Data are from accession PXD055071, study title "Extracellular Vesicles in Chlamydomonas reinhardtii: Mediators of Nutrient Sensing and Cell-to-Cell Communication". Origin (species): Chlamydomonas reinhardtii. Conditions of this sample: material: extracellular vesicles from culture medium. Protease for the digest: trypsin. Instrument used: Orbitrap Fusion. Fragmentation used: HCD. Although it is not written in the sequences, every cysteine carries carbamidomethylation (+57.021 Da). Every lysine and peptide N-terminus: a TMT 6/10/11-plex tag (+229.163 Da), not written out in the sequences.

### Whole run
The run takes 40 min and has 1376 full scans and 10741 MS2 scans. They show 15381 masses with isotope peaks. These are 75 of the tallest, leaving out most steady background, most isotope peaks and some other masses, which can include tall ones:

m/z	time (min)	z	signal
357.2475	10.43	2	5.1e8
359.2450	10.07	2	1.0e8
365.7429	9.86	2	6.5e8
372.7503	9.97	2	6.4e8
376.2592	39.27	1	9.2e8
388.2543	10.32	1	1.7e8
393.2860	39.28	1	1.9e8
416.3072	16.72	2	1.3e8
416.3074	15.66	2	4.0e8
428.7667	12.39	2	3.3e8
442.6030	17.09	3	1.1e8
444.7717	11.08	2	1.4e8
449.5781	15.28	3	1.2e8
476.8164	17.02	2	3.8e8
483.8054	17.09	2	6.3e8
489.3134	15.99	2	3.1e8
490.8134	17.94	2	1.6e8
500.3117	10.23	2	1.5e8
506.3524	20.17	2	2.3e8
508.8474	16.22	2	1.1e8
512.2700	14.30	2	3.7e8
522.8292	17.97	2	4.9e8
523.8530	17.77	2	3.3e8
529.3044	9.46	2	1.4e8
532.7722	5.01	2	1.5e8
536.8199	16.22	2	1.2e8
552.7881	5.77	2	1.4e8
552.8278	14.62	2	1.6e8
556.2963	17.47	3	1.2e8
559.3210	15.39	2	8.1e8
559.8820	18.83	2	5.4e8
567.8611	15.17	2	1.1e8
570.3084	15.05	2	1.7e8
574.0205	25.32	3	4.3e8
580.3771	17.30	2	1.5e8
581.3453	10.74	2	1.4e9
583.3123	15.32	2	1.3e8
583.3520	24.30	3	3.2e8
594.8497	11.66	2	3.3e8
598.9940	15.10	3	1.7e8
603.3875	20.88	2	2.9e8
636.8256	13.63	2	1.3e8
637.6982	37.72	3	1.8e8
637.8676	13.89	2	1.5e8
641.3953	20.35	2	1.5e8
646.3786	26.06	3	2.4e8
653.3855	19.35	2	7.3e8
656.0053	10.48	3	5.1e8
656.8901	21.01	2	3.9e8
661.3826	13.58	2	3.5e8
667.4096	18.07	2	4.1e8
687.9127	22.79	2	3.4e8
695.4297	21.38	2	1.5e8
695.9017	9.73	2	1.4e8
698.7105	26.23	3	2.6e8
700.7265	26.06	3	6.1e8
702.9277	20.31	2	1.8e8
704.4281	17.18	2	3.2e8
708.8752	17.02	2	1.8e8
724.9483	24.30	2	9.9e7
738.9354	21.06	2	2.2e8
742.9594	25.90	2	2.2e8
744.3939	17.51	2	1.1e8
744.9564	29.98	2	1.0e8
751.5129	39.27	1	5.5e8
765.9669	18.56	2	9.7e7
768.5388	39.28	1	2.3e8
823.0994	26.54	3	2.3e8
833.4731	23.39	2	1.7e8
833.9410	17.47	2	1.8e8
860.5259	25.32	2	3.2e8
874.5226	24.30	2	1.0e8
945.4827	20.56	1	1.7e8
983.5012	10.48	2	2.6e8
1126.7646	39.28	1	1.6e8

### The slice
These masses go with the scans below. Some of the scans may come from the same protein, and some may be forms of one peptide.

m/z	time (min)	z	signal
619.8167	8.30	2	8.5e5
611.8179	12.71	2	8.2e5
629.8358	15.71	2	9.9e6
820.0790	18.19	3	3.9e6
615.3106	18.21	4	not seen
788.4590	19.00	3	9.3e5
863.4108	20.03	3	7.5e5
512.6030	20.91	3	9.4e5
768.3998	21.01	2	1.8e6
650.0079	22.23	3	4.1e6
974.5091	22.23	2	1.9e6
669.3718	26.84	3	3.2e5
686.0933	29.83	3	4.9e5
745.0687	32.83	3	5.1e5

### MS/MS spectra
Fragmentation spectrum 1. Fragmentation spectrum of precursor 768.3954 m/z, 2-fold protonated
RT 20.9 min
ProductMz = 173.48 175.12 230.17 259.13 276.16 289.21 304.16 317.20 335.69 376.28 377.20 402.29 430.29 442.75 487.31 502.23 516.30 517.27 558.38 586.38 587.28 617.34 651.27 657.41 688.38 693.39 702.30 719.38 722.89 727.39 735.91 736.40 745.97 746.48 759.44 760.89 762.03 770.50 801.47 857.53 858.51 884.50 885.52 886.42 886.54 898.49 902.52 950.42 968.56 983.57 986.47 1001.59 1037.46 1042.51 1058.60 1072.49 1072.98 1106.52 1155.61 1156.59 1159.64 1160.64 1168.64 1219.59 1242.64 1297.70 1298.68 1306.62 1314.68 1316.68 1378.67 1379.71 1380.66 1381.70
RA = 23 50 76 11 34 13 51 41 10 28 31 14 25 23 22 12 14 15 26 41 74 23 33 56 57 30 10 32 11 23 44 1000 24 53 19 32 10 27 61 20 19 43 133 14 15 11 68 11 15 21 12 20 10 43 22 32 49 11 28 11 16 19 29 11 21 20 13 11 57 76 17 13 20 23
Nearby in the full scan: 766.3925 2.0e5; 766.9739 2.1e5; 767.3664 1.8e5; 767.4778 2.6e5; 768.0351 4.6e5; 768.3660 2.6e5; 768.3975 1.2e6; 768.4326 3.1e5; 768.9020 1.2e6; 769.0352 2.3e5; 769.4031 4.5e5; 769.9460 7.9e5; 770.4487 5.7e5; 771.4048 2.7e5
What each peak is: y1 +R 175.12, y2 +E 304.16, y5 +M[Oxidation]AE 651.27, y8 +ALD 950.42, y10 +GV 1106.52, y11 +L 1219.59, b1 +S 317.20, b2 +L 430.29, b3 +G 487.31, b4 +V 586.38, b5 +A 657.41, b6 +L 770.50, b7 +D 885.52, y5-CH4SO 587.28, y6-CH4SO 702.30, y10-CH4SO 1042.51, b8-CH4SO 968.56, b10-CH4SO 1168.64, a1 289.21, a2 402.29, a4 558.38, a7 857.53, parent-CH4SO++ 736.40, whole tag 230.17
Call: SLGVALDM[Oxidation]AEER (good)
Source protein: Uncharacterized protein (CHLRE_08g362650v5, A0A2K3DGM1)

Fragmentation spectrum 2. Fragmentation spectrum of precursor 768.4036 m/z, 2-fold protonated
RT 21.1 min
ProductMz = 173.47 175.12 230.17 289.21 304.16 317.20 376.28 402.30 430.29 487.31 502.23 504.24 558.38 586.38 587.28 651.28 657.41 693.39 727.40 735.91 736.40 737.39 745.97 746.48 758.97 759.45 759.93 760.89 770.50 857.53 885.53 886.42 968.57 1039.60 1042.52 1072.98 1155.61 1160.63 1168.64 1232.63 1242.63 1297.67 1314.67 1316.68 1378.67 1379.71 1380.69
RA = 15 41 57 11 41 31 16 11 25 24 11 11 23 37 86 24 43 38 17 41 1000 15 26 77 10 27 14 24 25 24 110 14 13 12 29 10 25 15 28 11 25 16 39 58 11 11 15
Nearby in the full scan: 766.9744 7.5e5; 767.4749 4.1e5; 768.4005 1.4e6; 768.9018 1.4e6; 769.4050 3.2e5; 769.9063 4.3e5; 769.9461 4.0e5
Same precursor as scan 1 and at about the same time. Recurring here: that scan's b3, b4, b5, b6, b7, y1, y2 and y5.
What each peak is: y1 +R 175.12, y2 +E 304.16, y4 +AE 504.24, y5 +M[Oxidation] 651.28, b1 +S 317.20, b2 +L 430.29, b3 +G 487.31, b4 +V 586.38, b5 +A 657.41, b6 +L 770.50, b7 +D 885.53, b10 +M[Oxidation]AE 1232.63, y5-CH4SO 587.28, y10-CH4SO 1042.52, y11-CH4SO 1155.61, b8-CH4SO 968.57, b9-CH4SO 1039.60, b10-CH4SO 1168.64, a1 289.21, a2 402.30, a4 558.38, a7 857.53, parent-CH4SO++ 736.40, whole tag 230.17
Call: SLGVALDM[Oxidation]AEER (firm)
Source protein: Uncharacterized protein (CHLRE_08g362650v5, A0A2K3DGM1)

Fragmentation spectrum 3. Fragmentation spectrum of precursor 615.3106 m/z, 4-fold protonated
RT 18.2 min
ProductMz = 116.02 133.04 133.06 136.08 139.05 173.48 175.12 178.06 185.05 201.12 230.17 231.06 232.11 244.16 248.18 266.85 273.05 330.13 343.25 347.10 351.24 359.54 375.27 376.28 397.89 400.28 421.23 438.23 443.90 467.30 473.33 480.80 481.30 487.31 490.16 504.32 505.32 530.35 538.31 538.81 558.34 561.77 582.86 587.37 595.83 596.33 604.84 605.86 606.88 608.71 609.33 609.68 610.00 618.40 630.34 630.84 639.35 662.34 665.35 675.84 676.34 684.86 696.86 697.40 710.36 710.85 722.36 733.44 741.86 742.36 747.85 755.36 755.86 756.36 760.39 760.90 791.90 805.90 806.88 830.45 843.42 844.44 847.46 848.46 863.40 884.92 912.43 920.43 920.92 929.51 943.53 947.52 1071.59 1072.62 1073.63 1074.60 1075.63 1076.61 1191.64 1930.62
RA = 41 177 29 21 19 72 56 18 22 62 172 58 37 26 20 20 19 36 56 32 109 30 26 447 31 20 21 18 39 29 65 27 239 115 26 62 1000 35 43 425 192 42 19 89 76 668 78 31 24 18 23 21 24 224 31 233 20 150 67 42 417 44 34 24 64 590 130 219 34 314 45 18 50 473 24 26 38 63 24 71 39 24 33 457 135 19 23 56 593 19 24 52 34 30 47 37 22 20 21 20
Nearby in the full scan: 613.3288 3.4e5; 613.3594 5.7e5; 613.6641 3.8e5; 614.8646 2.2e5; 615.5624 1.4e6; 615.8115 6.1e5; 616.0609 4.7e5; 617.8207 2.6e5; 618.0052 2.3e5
What each peak is: y1 +K 376.28, y2 +E 505.32, y3 +I 618.40, y4 +D 733.44, y5 +D 848.46, y6 +V 947.52, b3++ +KGG 351.24, b5++ +PY 481.30, b6 +D 1076.61, b6++ 538.81, b7 +D 1191.64, b7++ 596.33, b8++ +C 676.34, b9++ +C 756.36, b10++ +V 805.90, b11++ +D 863.40, b12++ +D 920.92, y2-H2O 487.31, y2-H2O++ 244.16, y5-H2O 830.45, y6-H2O 929.51, b9-NH3++ 747.85, DD internal 231.06, VDD internal 330.13, CVDD internal 490.16, imm(C(cam)) 133.04, imm(Y) 136.08, whole tag 230.17
Call: KGGPYDDCCVDDIEK (firm)
Source protein: Pherophorin domain-containing protein (CHLRE_06g272250v5, A0A2K3DNE7)

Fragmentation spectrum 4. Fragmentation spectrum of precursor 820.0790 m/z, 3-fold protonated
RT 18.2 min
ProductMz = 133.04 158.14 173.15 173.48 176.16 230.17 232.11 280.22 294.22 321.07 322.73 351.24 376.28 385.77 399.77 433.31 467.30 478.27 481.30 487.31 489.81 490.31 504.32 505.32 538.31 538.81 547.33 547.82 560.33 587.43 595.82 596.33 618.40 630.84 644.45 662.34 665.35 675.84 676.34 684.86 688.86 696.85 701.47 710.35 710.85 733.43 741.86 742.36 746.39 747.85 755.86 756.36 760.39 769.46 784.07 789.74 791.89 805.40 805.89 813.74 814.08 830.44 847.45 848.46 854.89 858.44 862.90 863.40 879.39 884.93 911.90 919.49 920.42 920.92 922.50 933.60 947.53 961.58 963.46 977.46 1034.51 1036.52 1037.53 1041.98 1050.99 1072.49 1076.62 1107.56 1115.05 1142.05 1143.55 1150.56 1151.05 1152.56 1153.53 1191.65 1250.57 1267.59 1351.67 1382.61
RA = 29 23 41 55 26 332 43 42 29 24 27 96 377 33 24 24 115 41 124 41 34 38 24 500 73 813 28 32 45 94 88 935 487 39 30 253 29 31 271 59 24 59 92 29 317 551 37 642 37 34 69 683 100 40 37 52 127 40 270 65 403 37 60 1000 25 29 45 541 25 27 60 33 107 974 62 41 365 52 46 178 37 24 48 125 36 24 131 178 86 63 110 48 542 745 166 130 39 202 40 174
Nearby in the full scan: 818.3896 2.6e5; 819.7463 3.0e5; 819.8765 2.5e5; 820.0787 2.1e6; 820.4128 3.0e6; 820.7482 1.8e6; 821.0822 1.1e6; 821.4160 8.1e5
The same neutral mass as scan 3, in a different charge state and at about the same time. Shared peaks include that scan's b11++, b12++, y1, y2, y3, y4, y5 and y6.
What each peak is: y1 +K 376.28, y2 +E 505.32, y3 +I 618.40, y4 +D 733.43, y5 +D 848.46, y6 +V 947.53, y7 +C 1107.56, y8 +C 1267.59, y9 +D 1382.61, y12++ +PYD 879.39, b1 +K 587.43, b1++ 294.22, b2 +G 644.45, b2++ 322.73, b3 +G 701.47, b3++ 351.24, b4++ +P 399.77, b5 +Y 961.58, b5++ 481.30, b6 +D 1076.62, b6++ 538.81, b7 +D 1191.65, b7++ 596.33, b8 +C 1351.67, b8++ 676.34, b9++ +C 756.36, b10++ +V 805.89, b11++ +D 863.40, b12++ +D 920.92, b13++ +I 977.46, b14++ +E 1041.98, y2-H2O 487.31, y5-H2O 830.44, y8-NH3 1250.57, b9-NH3++ 747.85, b11-NH3++ 854.89, b12-H2O++ 911.90, parent-H2O+++ 814.08, CC internal 321.07, imm(C(cam)) 133.04, whole tag 230.17
Call: KGGPYDDCCVDDIEK (firm)
Source protein: Pherophorin domain-containing protein (CHLRE_06g272250v5, A0A2K3DNE7)

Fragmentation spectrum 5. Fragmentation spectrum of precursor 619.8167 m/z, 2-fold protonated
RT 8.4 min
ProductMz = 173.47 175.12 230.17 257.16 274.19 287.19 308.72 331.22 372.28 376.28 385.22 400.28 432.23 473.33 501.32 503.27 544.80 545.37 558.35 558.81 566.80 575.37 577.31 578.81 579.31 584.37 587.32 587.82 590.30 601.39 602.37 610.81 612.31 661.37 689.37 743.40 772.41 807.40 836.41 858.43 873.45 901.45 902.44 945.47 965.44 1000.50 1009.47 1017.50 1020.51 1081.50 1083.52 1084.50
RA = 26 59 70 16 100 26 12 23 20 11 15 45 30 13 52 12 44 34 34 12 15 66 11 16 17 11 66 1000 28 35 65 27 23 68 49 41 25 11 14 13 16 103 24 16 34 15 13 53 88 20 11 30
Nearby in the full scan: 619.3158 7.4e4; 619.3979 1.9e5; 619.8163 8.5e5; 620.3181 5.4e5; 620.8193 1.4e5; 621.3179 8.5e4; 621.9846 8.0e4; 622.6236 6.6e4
What each peak is: y1 +R 175.12, y2 +V 274.19, y7 807.40, b2 +SD 432.23, b3 +A 503.27, b4 +S 590.30, b5 +V 689.37, b7 +M[Oxidation]E 965.44, y2-NH3 257.16, y3-H2O 385.22, y7-CH4SO 743.40, y8-CH4SO 858.43, b6-CH4SO 772.41, b7-CH4SO 901.45, a5 661.37, parent-CH4SO++ 587.82, parent-H2O++ 610.81, whole tag 230.17
Call: SDASVM[Oxidation]EVR (good)
Source protein: Pherophorin domain-containing protein (CHLRE_06g272250v5, A0A2K3DNE7)

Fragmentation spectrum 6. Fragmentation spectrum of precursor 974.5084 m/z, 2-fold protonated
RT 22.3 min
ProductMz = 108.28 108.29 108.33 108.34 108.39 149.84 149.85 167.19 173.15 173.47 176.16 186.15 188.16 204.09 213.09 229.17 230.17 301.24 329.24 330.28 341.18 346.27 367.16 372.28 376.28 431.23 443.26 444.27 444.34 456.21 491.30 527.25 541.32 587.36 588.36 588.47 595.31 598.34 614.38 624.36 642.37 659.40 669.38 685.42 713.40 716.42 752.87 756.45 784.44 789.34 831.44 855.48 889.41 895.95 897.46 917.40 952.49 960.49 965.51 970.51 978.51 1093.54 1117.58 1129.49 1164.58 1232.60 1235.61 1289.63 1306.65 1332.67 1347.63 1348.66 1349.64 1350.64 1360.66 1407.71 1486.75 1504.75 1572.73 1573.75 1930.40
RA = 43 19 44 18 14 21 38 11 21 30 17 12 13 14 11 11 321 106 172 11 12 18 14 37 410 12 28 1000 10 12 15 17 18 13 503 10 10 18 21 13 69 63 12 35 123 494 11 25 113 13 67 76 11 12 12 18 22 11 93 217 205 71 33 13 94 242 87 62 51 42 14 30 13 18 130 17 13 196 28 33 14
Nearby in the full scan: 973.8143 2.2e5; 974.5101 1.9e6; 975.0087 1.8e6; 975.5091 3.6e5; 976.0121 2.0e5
What each peak is: y1 +K 376.28, y2 +D 491.30, y3 +P 588.36, y4 +A 659.40, y5 +G 716.42, y6 +D 831.44, y7 +F 978.51, y8 +D 1093.54, y9 +A 1164.58, y10 +A 1235.61, y11 +A 1306.65, y13 +PT 1504.75, y13++ 752.87, b1 +V 329.24, b2 +D 444.27, b3 +P 541.32, b4 +T 642.37, b5 +A 713.40, b6 +A 784.44, b7 +A 855.48, b8 +D 970.51, b9 +F 1117.58, b10 +D 1232.60, b11 +G 1289.63, b12 +A 1360.66, b14 +PD 1572.73, y7-H2O 960.49, y13-H2O 1486.75, b4-H2O 624.36, b8-H2O 952.49, a1 301.24, a4 614.38, a6 756.45, a12 1332.67, parent-H2O++ 965.51, DP internal 213.09, PTAA internal 341.18, PTAAAD internal 527.25, whole tag 230.17
Call: VDPTAAADFDGAPDK (firm)
Source protein: Pherophorin domain-containing protein (CHLRE_06g272250v5, A0A2K3DNE7)

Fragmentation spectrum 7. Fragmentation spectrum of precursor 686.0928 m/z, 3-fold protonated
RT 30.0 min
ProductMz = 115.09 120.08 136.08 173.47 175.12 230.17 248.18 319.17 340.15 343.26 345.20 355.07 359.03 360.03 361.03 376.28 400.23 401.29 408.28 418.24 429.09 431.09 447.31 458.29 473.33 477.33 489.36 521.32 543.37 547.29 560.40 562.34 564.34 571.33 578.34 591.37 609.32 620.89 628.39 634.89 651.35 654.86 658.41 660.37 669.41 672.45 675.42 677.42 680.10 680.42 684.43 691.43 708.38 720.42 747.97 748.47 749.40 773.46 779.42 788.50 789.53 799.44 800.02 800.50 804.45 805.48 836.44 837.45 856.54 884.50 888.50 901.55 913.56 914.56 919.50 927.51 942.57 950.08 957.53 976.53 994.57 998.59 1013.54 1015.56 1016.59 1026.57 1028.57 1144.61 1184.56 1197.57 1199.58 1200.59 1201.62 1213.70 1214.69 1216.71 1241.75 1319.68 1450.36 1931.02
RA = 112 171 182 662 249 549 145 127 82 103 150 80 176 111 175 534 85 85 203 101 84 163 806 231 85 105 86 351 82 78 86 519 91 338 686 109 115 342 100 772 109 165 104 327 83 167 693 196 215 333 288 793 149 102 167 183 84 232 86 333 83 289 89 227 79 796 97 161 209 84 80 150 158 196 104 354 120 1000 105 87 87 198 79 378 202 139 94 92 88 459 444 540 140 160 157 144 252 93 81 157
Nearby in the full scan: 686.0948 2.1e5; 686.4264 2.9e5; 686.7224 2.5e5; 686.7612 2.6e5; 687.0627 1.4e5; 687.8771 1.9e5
What each peak is: y1 +K 376.28, y2 +A 447.31, y3 +D 562.34, y4 +L 675.42, y5 +L 788.50, y9 1241.75, y11++ +IK 856.54, b1 +D 345.20, b2 +I 458.29, b3++ +K 408.28, b5++ +PE 521.32, b6++ +N 578.34, b7++ +L 634.89, b8++ +L 691.43, b9++ +L 747.97, b10++ +D 805.48, parent-H2O+++ 680.10, parent-NH3+++ 680.42, whole tag 230.17, b9++ isotope 748.47
Call: DIKPENLLLDAK (tentative); alternatively DLKPENLLLDAK (tentative)
The I/L forms fit the peaks equally well.
Source protein: Protein kinase domain-containing protein (CHLRE_04g228850v5, A0A2K3DUT0)

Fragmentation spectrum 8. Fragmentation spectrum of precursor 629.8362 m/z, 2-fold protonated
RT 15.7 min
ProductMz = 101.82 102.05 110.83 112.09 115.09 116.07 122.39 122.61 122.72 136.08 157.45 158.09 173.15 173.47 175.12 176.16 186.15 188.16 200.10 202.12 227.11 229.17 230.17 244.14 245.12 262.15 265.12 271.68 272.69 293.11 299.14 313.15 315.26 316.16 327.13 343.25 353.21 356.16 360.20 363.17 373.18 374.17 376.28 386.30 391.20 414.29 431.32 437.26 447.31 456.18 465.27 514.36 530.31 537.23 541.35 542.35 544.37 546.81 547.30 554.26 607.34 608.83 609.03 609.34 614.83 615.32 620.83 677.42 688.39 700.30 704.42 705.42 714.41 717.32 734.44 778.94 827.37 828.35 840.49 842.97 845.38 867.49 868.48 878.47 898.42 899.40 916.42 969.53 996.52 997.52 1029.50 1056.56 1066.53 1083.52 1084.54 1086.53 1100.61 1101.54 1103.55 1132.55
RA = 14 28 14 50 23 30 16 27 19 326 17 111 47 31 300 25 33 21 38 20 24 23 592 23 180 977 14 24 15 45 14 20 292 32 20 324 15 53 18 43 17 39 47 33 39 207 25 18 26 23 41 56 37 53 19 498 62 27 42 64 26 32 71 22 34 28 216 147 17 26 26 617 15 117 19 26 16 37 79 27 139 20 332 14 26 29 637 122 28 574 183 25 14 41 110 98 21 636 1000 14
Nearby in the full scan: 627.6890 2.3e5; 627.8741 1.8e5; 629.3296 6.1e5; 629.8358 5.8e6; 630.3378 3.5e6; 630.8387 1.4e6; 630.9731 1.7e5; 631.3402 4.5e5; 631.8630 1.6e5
What each peak is: y1 +R 175.12, y2 +S 262.15, y3 +E 391.20, y4 +Y 554.26, y5 +Y 717.32, y6 +Q 845.38, y7 +A 916.42, b1 +I 343.25, b2 +A 414.29, b3 +Q 542.35, b4 +Y 705.42, b5 +Y 868.48, b6 +E 997.52, b7 +S 1084.54, y1-NH3 158.09, y2-H2O 244.14, y2-NH3 245.12, y3-H2O 373.18, y3-NH3 374.17, y4-NH3 537.23, y5-NH3 700.30, y6-H2O 827.37, y6-NH3 828.35, b4-NH3 688.39, a1 315.26, a2 386.30, a3 514.36, a4 677.42, a5 840.49, a6 969.53, a7 1056.56, parent-H2O++ 620.83, AQ internal 200.10, YE-CO internal 265.12, YE internal 293.11, YY-CO internal 299.14, YY internal 327.13, AQY internal 363.17, imm(E) 102.05, imm(R-NH3) 112.09, imm(Y) 136.08, whole tag 230.17
Call: IAQYYESR (firm)
Source protein: Intraflagellar transport protein 144 (IFT144, A9XPA7)

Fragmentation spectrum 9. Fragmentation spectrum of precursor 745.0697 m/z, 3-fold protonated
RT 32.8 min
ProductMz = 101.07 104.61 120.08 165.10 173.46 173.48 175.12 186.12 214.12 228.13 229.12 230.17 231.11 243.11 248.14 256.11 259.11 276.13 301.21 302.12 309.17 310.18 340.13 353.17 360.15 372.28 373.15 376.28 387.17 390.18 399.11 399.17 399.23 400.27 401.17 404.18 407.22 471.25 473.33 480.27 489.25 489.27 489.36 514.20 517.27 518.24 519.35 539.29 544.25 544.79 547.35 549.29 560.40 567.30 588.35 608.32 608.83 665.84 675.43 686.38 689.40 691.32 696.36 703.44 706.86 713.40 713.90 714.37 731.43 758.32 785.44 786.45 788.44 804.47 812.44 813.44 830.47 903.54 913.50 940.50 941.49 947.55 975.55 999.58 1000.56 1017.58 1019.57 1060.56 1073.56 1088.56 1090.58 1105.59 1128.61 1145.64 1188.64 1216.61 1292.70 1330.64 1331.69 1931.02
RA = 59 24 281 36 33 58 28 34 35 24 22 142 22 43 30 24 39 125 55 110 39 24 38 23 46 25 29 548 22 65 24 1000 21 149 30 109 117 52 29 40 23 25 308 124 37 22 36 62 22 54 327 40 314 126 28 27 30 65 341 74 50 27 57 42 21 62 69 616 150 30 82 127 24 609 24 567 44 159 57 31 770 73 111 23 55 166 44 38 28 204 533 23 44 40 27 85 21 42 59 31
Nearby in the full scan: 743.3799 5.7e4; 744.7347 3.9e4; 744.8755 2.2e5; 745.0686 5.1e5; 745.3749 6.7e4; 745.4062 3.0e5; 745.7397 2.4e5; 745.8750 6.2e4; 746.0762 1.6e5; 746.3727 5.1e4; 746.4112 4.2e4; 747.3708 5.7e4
What each peak is: y1 +K 376.28, y2 +I 489.36, y3 +A 560.40, y4 +D 675.43, y5 +E 804.47, y6 +V 903.54, y7 +N 1017.58, y8 +Q 1145.64, y9 +F 1292.70, b2 +SY 480.27, b3 +S 567.30, b4 +F 714.37, b5 +V 813.44, b6 +Q 941.49, b7 +F 1088.56, y5-H2O 786.45, y7-H2O 999.58, y7-NH3 1000.56, y8-NH3 1128.61, b3-H2O 549.29, b4-H2O 696.36, a4 686.38, a5 785.44, a6 913.50, NV-CO internal 186.12, NV internal 214.12, VQ internal 228.13, VE internal 229.12, QN internal 243.11, QF-CO internal 248.14, QF internal 276.13, FQN internal 390.18, QFQN internal 518.24, imm(Q) 101.07, imm(F) 120.08, whole tag 230.17
Call: SYSFVQFQNVEDAIK (firm)
Source protein: RRM domain-containing protein (CHLRE_16g674250v5, A0A2K3CVI3)

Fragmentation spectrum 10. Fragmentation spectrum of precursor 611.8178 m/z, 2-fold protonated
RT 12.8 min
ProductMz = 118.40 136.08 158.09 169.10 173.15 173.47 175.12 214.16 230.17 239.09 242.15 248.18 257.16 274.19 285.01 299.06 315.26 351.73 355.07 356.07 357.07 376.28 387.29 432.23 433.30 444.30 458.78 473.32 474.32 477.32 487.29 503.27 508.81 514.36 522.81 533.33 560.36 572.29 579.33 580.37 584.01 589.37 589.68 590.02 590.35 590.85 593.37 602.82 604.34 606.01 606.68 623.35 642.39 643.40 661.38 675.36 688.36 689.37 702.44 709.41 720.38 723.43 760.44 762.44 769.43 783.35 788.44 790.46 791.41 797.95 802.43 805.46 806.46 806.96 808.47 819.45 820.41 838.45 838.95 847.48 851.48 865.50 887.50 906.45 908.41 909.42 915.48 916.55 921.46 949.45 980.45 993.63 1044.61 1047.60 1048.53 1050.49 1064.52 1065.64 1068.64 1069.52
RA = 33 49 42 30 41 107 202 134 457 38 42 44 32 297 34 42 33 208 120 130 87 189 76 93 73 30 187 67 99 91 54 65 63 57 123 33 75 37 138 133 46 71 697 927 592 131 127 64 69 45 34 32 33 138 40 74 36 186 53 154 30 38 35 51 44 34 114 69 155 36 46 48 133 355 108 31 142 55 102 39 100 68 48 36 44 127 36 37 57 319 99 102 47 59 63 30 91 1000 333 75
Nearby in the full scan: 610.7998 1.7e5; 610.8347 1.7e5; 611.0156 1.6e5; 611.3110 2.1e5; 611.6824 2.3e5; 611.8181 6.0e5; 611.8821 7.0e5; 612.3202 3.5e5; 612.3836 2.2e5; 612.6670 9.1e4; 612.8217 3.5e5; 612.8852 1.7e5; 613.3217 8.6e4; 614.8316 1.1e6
Compared with scan 5, this peptide measures about 16.00 Da lighter. Recurring here: that scan's b2, b3, b5, y1 and y2. Moved by the same mass: scan 5's b7 to 949.45, y7 to 791.41.
What each peak is: y1 +R 175.12, y2 +V 274.19, y6 720.38, y7 +A 791.41, y8 +D 906.45, b2 +SD 432.23, b3 +A 503.27, b5 +SV 689.37, b6 +M 820.41, b7 +E 949.45, b8 +V 1048.53, y1-NH3 158.09, y2-NH3 257.16, b4-H2O 572.29, a7 921.46, parent-H2O++ 602.82, whole tag 230.17
Call: SDASVMEVR (good)
Source protein: Pherophorin domain-containing protein (CHLRE_06g272250v5, A0A2K3DNE7)

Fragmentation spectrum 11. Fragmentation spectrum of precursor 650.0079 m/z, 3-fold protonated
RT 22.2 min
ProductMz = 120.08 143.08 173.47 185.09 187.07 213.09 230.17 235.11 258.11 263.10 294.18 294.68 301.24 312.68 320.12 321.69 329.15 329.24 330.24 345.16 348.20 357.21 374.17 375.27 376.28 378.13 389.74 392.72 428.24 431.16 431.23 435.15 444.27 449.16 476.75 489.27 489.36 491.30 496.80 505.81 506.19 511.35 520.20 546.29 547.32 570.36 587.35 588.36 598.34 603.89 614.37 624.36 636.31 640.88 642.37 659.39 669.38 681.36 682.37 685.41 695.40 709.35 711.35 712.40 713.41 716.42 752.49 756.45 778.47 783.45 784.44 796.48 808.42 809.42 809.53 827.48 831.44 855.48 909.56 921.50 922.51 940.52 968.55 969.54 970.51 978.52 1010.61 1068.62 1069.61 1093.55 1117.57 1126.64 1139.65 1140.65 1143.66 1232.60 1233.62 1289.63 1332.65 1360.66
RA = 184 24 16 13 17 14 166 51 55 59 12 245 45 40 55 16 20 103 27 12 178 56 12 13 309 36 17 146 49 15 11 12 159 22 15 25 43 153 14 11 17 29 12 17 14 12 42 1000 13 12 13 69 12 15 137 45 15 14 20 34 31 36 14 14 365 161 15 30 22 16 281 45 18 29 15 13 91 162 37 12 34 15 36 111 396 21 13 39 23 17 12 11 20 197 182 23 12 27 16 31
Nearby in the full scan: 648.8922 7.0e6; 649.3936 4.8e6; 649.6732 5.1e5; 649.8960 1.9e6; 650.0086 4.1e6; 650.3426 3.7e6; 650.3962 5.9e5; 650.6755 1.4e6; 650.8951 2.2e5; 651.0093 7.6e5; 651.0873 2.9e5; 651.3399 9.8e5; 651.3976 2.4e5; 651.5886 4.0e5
The same neutral mass as scan 6, in a different charge state and at about the same time. Shared peaks include that scan's y1, y2, y3, y4, y5, y6, y7 and y8.
What each peak is: y1 +K 376.28, y2 +D 491.30, y3 +P 588.36, y3++ 294.68, y4 +A 659.39, y5 +G 716.42, y6 +D 831.44, y7 +F 978.52, y8 +D 1093.55, b1 +V 329.24, b2 +D 444.27, b4 +PT 642.37, b5 +A 713.41, b6 +A 784.44, b7 +A 855.48, b8 +D 970.51, b9 +F 1117.57, b10 +D 1232.60, b11 +G 1289.63, b12 +A 1360.66, y4-NH3++ 321.69, b4-H2O 624.36, a1 301.24, a4 614.37, a5 685.41, a6 756.45, a7 827.48, AA internal 143.08, DP-CO internal 185.09, AD internal 187.07, DP internal 213.09, DF-CO internal 235.11, AAD internal 258.11, DF internal 263.10, FDG internal 320.12, AAAD internal 329.15, DFD internal 378.13, DFDG internal 435.15, imm(F) 120.08, whole tag 230.17
Call: VDPTAAADFDGAPDK (firm)
Source protein: Pherophorin domain-containing protein (CHLRE_06g272250v5, A0A2K3DNE7)

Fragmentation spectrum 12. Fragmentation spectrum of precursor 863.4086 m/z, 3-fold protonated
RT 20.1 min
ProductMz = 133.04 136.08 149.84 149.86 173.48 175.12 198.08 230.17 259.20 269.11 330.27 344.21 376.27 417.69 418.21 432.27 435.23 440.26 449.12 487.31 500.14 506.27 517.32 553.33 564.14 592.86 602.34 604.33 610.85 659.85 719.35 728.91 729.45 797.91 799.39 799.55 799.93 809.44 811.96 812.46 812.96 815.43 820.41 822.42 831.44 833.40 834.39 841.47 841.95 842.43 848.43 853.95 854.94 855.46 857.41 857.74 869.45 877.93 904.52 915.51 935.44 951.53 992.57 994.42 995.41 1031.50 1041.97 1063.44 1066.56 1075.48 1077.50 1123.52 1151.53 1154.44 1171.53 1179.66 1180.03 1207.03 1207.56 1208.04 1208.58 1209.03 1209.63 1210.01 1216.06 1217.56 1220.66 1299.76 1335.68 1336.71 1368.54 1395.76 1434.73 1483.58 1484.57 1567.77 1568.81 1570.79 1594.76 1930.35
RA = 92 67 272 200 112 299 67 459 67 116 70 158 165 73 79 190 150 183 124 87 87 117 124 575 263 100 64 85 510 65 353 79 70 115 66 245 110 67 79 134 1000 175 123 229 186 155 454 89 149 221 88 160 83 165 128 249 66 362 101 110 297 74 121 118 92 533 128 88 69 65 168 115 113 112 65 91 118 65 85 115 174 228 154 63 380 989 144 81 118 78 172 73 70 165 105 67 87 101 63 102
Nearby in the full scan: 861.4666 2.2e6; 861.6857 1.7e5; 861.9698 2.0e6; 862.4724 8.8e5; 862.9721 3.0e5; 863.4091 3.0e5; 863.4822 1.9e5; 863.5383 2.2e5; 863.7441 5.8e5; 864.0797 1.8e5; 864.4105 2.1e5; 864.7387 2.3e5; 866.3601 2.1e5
What each peak is: y1 +R 175.12, y3 +PY 435.23, y4 +A 506.27, y5++ +K 432.27, y6 +E 992.57, y7++ +I 553.33, y8 +D 1220.66, y8++ 610.85, y11++ +CVD 797.91, y12++ +C 877.93, y13++ +D 935.44, y17++ 1151.53, b2 +GG 344.21, b4 +PY 604.33, b5 +D 719.35, b6 +D 834.39, b7 +C 994.42, b8 +C 1154.44, b10 +VD 1368.54, b11 +D 1483.58, b14++ +IEK 1041.97, b15++ +A 1077.50, b17++ +PY 1207.56, y3-NH3 418.21, y8-NH3++ 602.34, y9-NH3++ 659.85, a1 259.20, parent-H2O+++ 857.41, parent-NH3+++ 857.74, imm(C(cam)) 133.04, imm(Y) 136.08, whole tag 230.17
Call: GGPYDDCCVDDIEKAPYR (firm)
Source protein: Pherophorin domain-containing protein (CHLRE_06g272250v5, A0A2K3DNE7)

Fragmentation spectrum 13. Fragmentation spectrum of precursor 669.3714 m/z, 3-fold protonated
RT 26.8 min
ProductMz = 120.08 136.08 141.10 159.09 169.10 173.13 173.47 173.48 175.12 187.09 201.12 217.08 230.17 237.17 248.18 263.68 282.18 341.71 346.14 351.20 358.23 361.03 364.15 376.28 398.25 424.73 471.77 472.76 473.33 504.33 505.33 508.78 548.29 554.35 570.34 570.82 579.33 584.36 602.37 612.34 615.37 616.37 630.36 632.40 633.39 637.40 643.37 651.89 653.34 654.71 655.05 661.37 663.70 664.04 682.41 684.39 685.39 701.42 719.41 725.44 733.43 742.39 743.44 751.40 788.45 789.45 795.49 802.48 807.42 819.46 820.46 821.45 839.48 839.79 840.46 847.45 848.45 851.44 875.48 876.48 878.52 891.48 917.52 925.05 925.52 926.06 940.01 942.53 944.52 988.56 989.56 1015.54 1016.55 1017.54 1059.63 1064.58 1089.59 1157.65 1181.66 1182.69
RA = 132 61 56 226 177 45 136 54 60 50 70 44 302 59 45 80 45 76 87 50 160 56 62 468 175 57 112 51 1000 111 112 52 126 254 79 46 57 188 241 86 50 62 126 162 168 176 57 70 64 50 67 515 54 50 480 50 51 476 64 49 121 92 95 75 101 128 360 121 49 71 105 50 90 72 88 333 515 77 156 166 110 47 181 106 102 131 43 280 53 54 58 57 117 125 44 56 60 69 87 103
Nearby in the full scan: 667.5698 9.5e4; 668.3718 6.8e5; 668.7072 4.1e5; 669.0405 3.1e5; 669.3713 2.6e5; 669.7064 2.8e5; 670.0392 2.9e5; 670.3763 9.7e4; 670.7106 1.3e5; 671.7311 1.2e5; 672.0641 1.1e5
What each peak is: y1 +K 376.28, y2 +P 473.33, y2++ 237.17, y3 +E 602.37, y5 +TV 802.48, y7 +FD 1064.58, b1 +Q 358.23, b3 +PV 554.35, b4 +Q 682.41, b5 +L 795.49, b6 +M[Oxidation] 942.53, b7 +F 1089.59, y3-H2O 584.36, parent-NH3+++ 663.70, FDT-H2O internal 346.14, FDT internal 364.15, imm(F) 120.08, whole tag 230.17
Call: QPVQLM[Oxidation]FDTVEPK (firm)
Source protein: Uncharacterized protein (CHLRE_08g362650v5, A0A2K3DGM1)

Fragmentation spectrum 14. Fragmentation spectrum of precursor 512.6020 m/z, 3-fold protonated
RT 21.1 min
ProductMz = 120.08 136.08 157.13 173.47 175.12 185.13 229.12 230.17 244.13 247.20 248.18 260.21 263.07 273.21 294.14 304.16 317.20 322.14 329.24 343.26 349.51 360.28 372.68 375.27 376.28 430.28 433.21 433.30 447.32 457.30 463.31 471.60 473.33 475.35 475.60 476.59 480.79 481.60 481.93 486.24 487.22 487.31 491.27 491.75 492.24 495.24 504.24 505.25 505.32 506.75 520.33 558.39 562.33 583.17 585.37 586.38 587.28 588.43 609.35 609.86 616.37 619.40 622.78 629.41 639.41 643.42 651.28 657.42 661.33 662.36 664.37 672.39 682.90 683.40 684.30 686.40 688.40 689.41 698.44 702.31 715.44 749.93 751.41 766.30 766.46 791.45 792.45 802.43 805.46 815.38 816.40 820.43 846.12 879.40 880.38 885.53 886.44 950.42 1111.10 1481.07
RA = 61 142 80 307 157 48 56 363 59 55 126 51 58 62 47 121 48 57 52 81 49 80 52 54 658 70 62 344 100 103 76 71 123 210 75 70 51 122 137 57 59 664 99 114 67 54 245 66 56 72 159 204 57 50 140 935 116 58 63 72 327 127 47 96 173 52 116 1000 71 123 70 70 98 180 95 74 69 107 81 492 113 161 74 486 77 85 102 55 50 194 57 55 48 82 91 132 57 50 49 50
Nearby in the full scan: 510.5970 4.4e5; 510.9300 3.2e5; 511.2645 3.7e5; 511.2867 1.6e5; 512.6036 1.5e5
Same neutral mass as scan 1, at another charge and at about the same time. Shared peaks include scan 1's b3, b4, b5, b7, y1, y2, y5 and y8.
What each peak is: y1 +R 175.12, y2 +E 304.16, y3 +E 433.21, y4 +A 504.24, y5 +M[Oxidation] 651.28, y6 +D 766.30, y7 +L 879.40, y8 +A 950.42, b1 +S 317.20, b2 +L 430.28, b3 +G 487.31, b4 +V 586.38, b5 +A 657.42, b7 +LD 885.53, y4-H2O 486.24, y5-CH4SO 587.28, y6-CH4SO 702.31, b5-H2O 639.41, parent-CH4SO+++ 491.27, whole tag 230.17
Call: SLGVALDM[Oxidation]AEER (firm)
Source protein: Uncharacterized protein (CHLRE_08g362650v5, A0A2K3DGM1)

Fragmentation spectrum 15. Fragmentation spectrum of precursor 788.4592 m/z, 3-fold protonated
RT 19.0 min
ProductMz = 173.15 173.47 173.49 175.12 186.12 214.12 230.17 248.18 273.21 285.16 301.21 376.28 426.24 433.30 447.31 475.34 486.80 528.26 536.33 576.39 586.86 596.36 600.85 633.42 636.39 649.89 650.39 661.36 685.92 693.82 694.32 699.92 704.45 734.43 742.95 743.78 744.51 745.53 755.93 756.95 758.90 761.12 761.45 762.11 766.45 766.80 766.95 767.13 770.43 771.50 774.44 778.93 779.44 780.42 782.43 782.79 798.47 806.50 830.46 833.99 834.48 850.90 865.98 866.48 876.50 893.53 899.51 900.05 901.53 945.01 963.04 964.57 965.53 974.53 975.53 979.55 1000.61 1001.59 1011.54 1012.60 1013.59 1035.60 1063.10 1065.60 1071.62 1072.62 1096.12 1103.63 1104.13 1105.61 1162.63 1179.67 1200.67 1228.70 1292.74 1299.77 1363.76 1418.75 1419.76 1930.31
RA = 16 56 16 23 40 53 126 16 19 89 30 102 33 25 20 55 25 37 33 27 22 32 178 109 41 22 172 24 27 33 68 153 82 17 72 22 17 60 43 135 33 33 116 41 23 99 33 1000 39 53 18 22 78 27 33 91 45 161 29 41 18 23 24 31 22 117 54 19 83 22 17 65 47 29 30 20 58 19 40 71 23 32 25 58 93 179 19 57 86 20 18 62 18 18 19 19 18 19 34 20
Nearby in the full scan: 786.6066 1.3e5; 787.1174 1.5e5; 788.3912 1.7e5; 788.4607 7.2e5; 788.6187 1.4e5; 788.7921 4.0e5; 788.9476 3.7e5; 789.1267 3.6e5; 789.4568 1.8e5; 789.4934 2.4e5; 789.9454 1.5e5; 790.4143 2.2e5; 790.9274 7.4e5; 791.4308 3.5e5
What each peak is: y1 +K 376.28, y2 +V 475.34, y3 +T 576.39, y4 +G 633.42, y5 +A 704.45, y6++ +M[Oxidation] 426.24, y7 +N 965.53, b1 +A 301.21, b5++ 486.80, b6++ +V 536.33, b7++ +E 600.85, b8 +V 1299.77, b8++ 650.39, b9++ +V 699.92, b10++ +N 756.95, b11++ +M[Oxidation] 830.46, b12++ +A 865.98, b14++ +GT 945.01, y7-CH4SO 901.53, y8-CH4SO 1000.61, y10-CH4SO 1228.70, a1 273.21, parent-CH4SO+++ 767.13, parent-NH3+++ 782.79, whole tag 230.17, b12++ isotope 866.48
Call: AAENKVEVVNM[Oxidation]AGTVK (firm)
Source protein: Uncharacterized protein (CHLRE_08g362650v5, A0A2K3DGM1)

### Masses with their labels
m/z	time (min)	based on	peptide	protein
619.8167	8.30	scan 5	SDASVM[Oxidation]EVR	Pherophorin domain-containing protein (A0A2K3DNE7)
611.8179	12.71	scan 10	SDASVMEVR	Pherophorin domain-containing protein (A0A2K3DNE7)
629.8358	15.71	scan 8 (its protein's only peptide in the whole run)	IAQYYESR	IFT144 (rests on one peptide)
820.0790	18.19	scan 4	KGGPYDDCCVDDIEK	Pherophorin domain-containing protein (A0A2K3DNE7)
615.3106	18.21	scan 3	KGGPYDDCCVDDIEK	Pherophorin domain-containing protein (A0A2K3DNE7)
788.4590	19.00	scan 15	AAENKVEVVNM[Oxidation]AGTVK	Uncharacterized protein (A0A2K3DGM1)
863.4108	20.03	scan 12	GGPYDDCCVDDIEKAPYR	Pherophorin domain-containing protein (A0A2K3DNE7)
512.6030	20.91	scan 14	SLGVALDM[Oxidation]AEER	Uncharacterized protein (A0A2K3DGM1)
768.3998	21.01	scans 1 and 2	SLGVALDM[Oxidation]AEER	Uncharacterized protein (A0A2K3DGM1)
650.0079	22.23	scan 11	VDPTAAADFDGAPDK	Pherophorin domain-containing protein (A0A2K3DNE7)
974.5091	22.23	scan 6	VDPTAAADFDGAPDK	Pherophorin domain-containing protein (A0A2K3DNE7)
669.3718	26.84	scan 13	QPVQLM[Oxidation]FDTVEPK	Uncharacterized protein (A0A2K3DGM1)
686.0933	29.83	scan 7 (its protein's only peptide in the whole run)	DIKPENLLLDAK (I or L uncertain)	Protein kinase domain-containing protein (A0A2K3DUT0) (rests on one peptide)
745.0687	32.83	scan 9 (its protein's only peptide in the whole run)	SYSFVQFQNVEDAIK	RRM domain-containing protein (A0A2K3CVI3) (rests on one peptide)

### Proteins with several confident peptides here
- Scans 1, 2, 13, 14 and 15: 3 peptides of Uncharacterized protein (CHLRE_08g362650v5, A0A2K3DGM1). These scans cover residues 476-491, 599-611 and 1372-1383 of its 1409 residues.
- Scans 3, 4, 5, 6, 10, 11 and 12: 4 peptides of Pherophorin domain-containing protein (CHLRE_06g272250v5, A0A2K3DNE7). These scans cover residues 113-121, 412-430 and 617-631 of its 758 residues.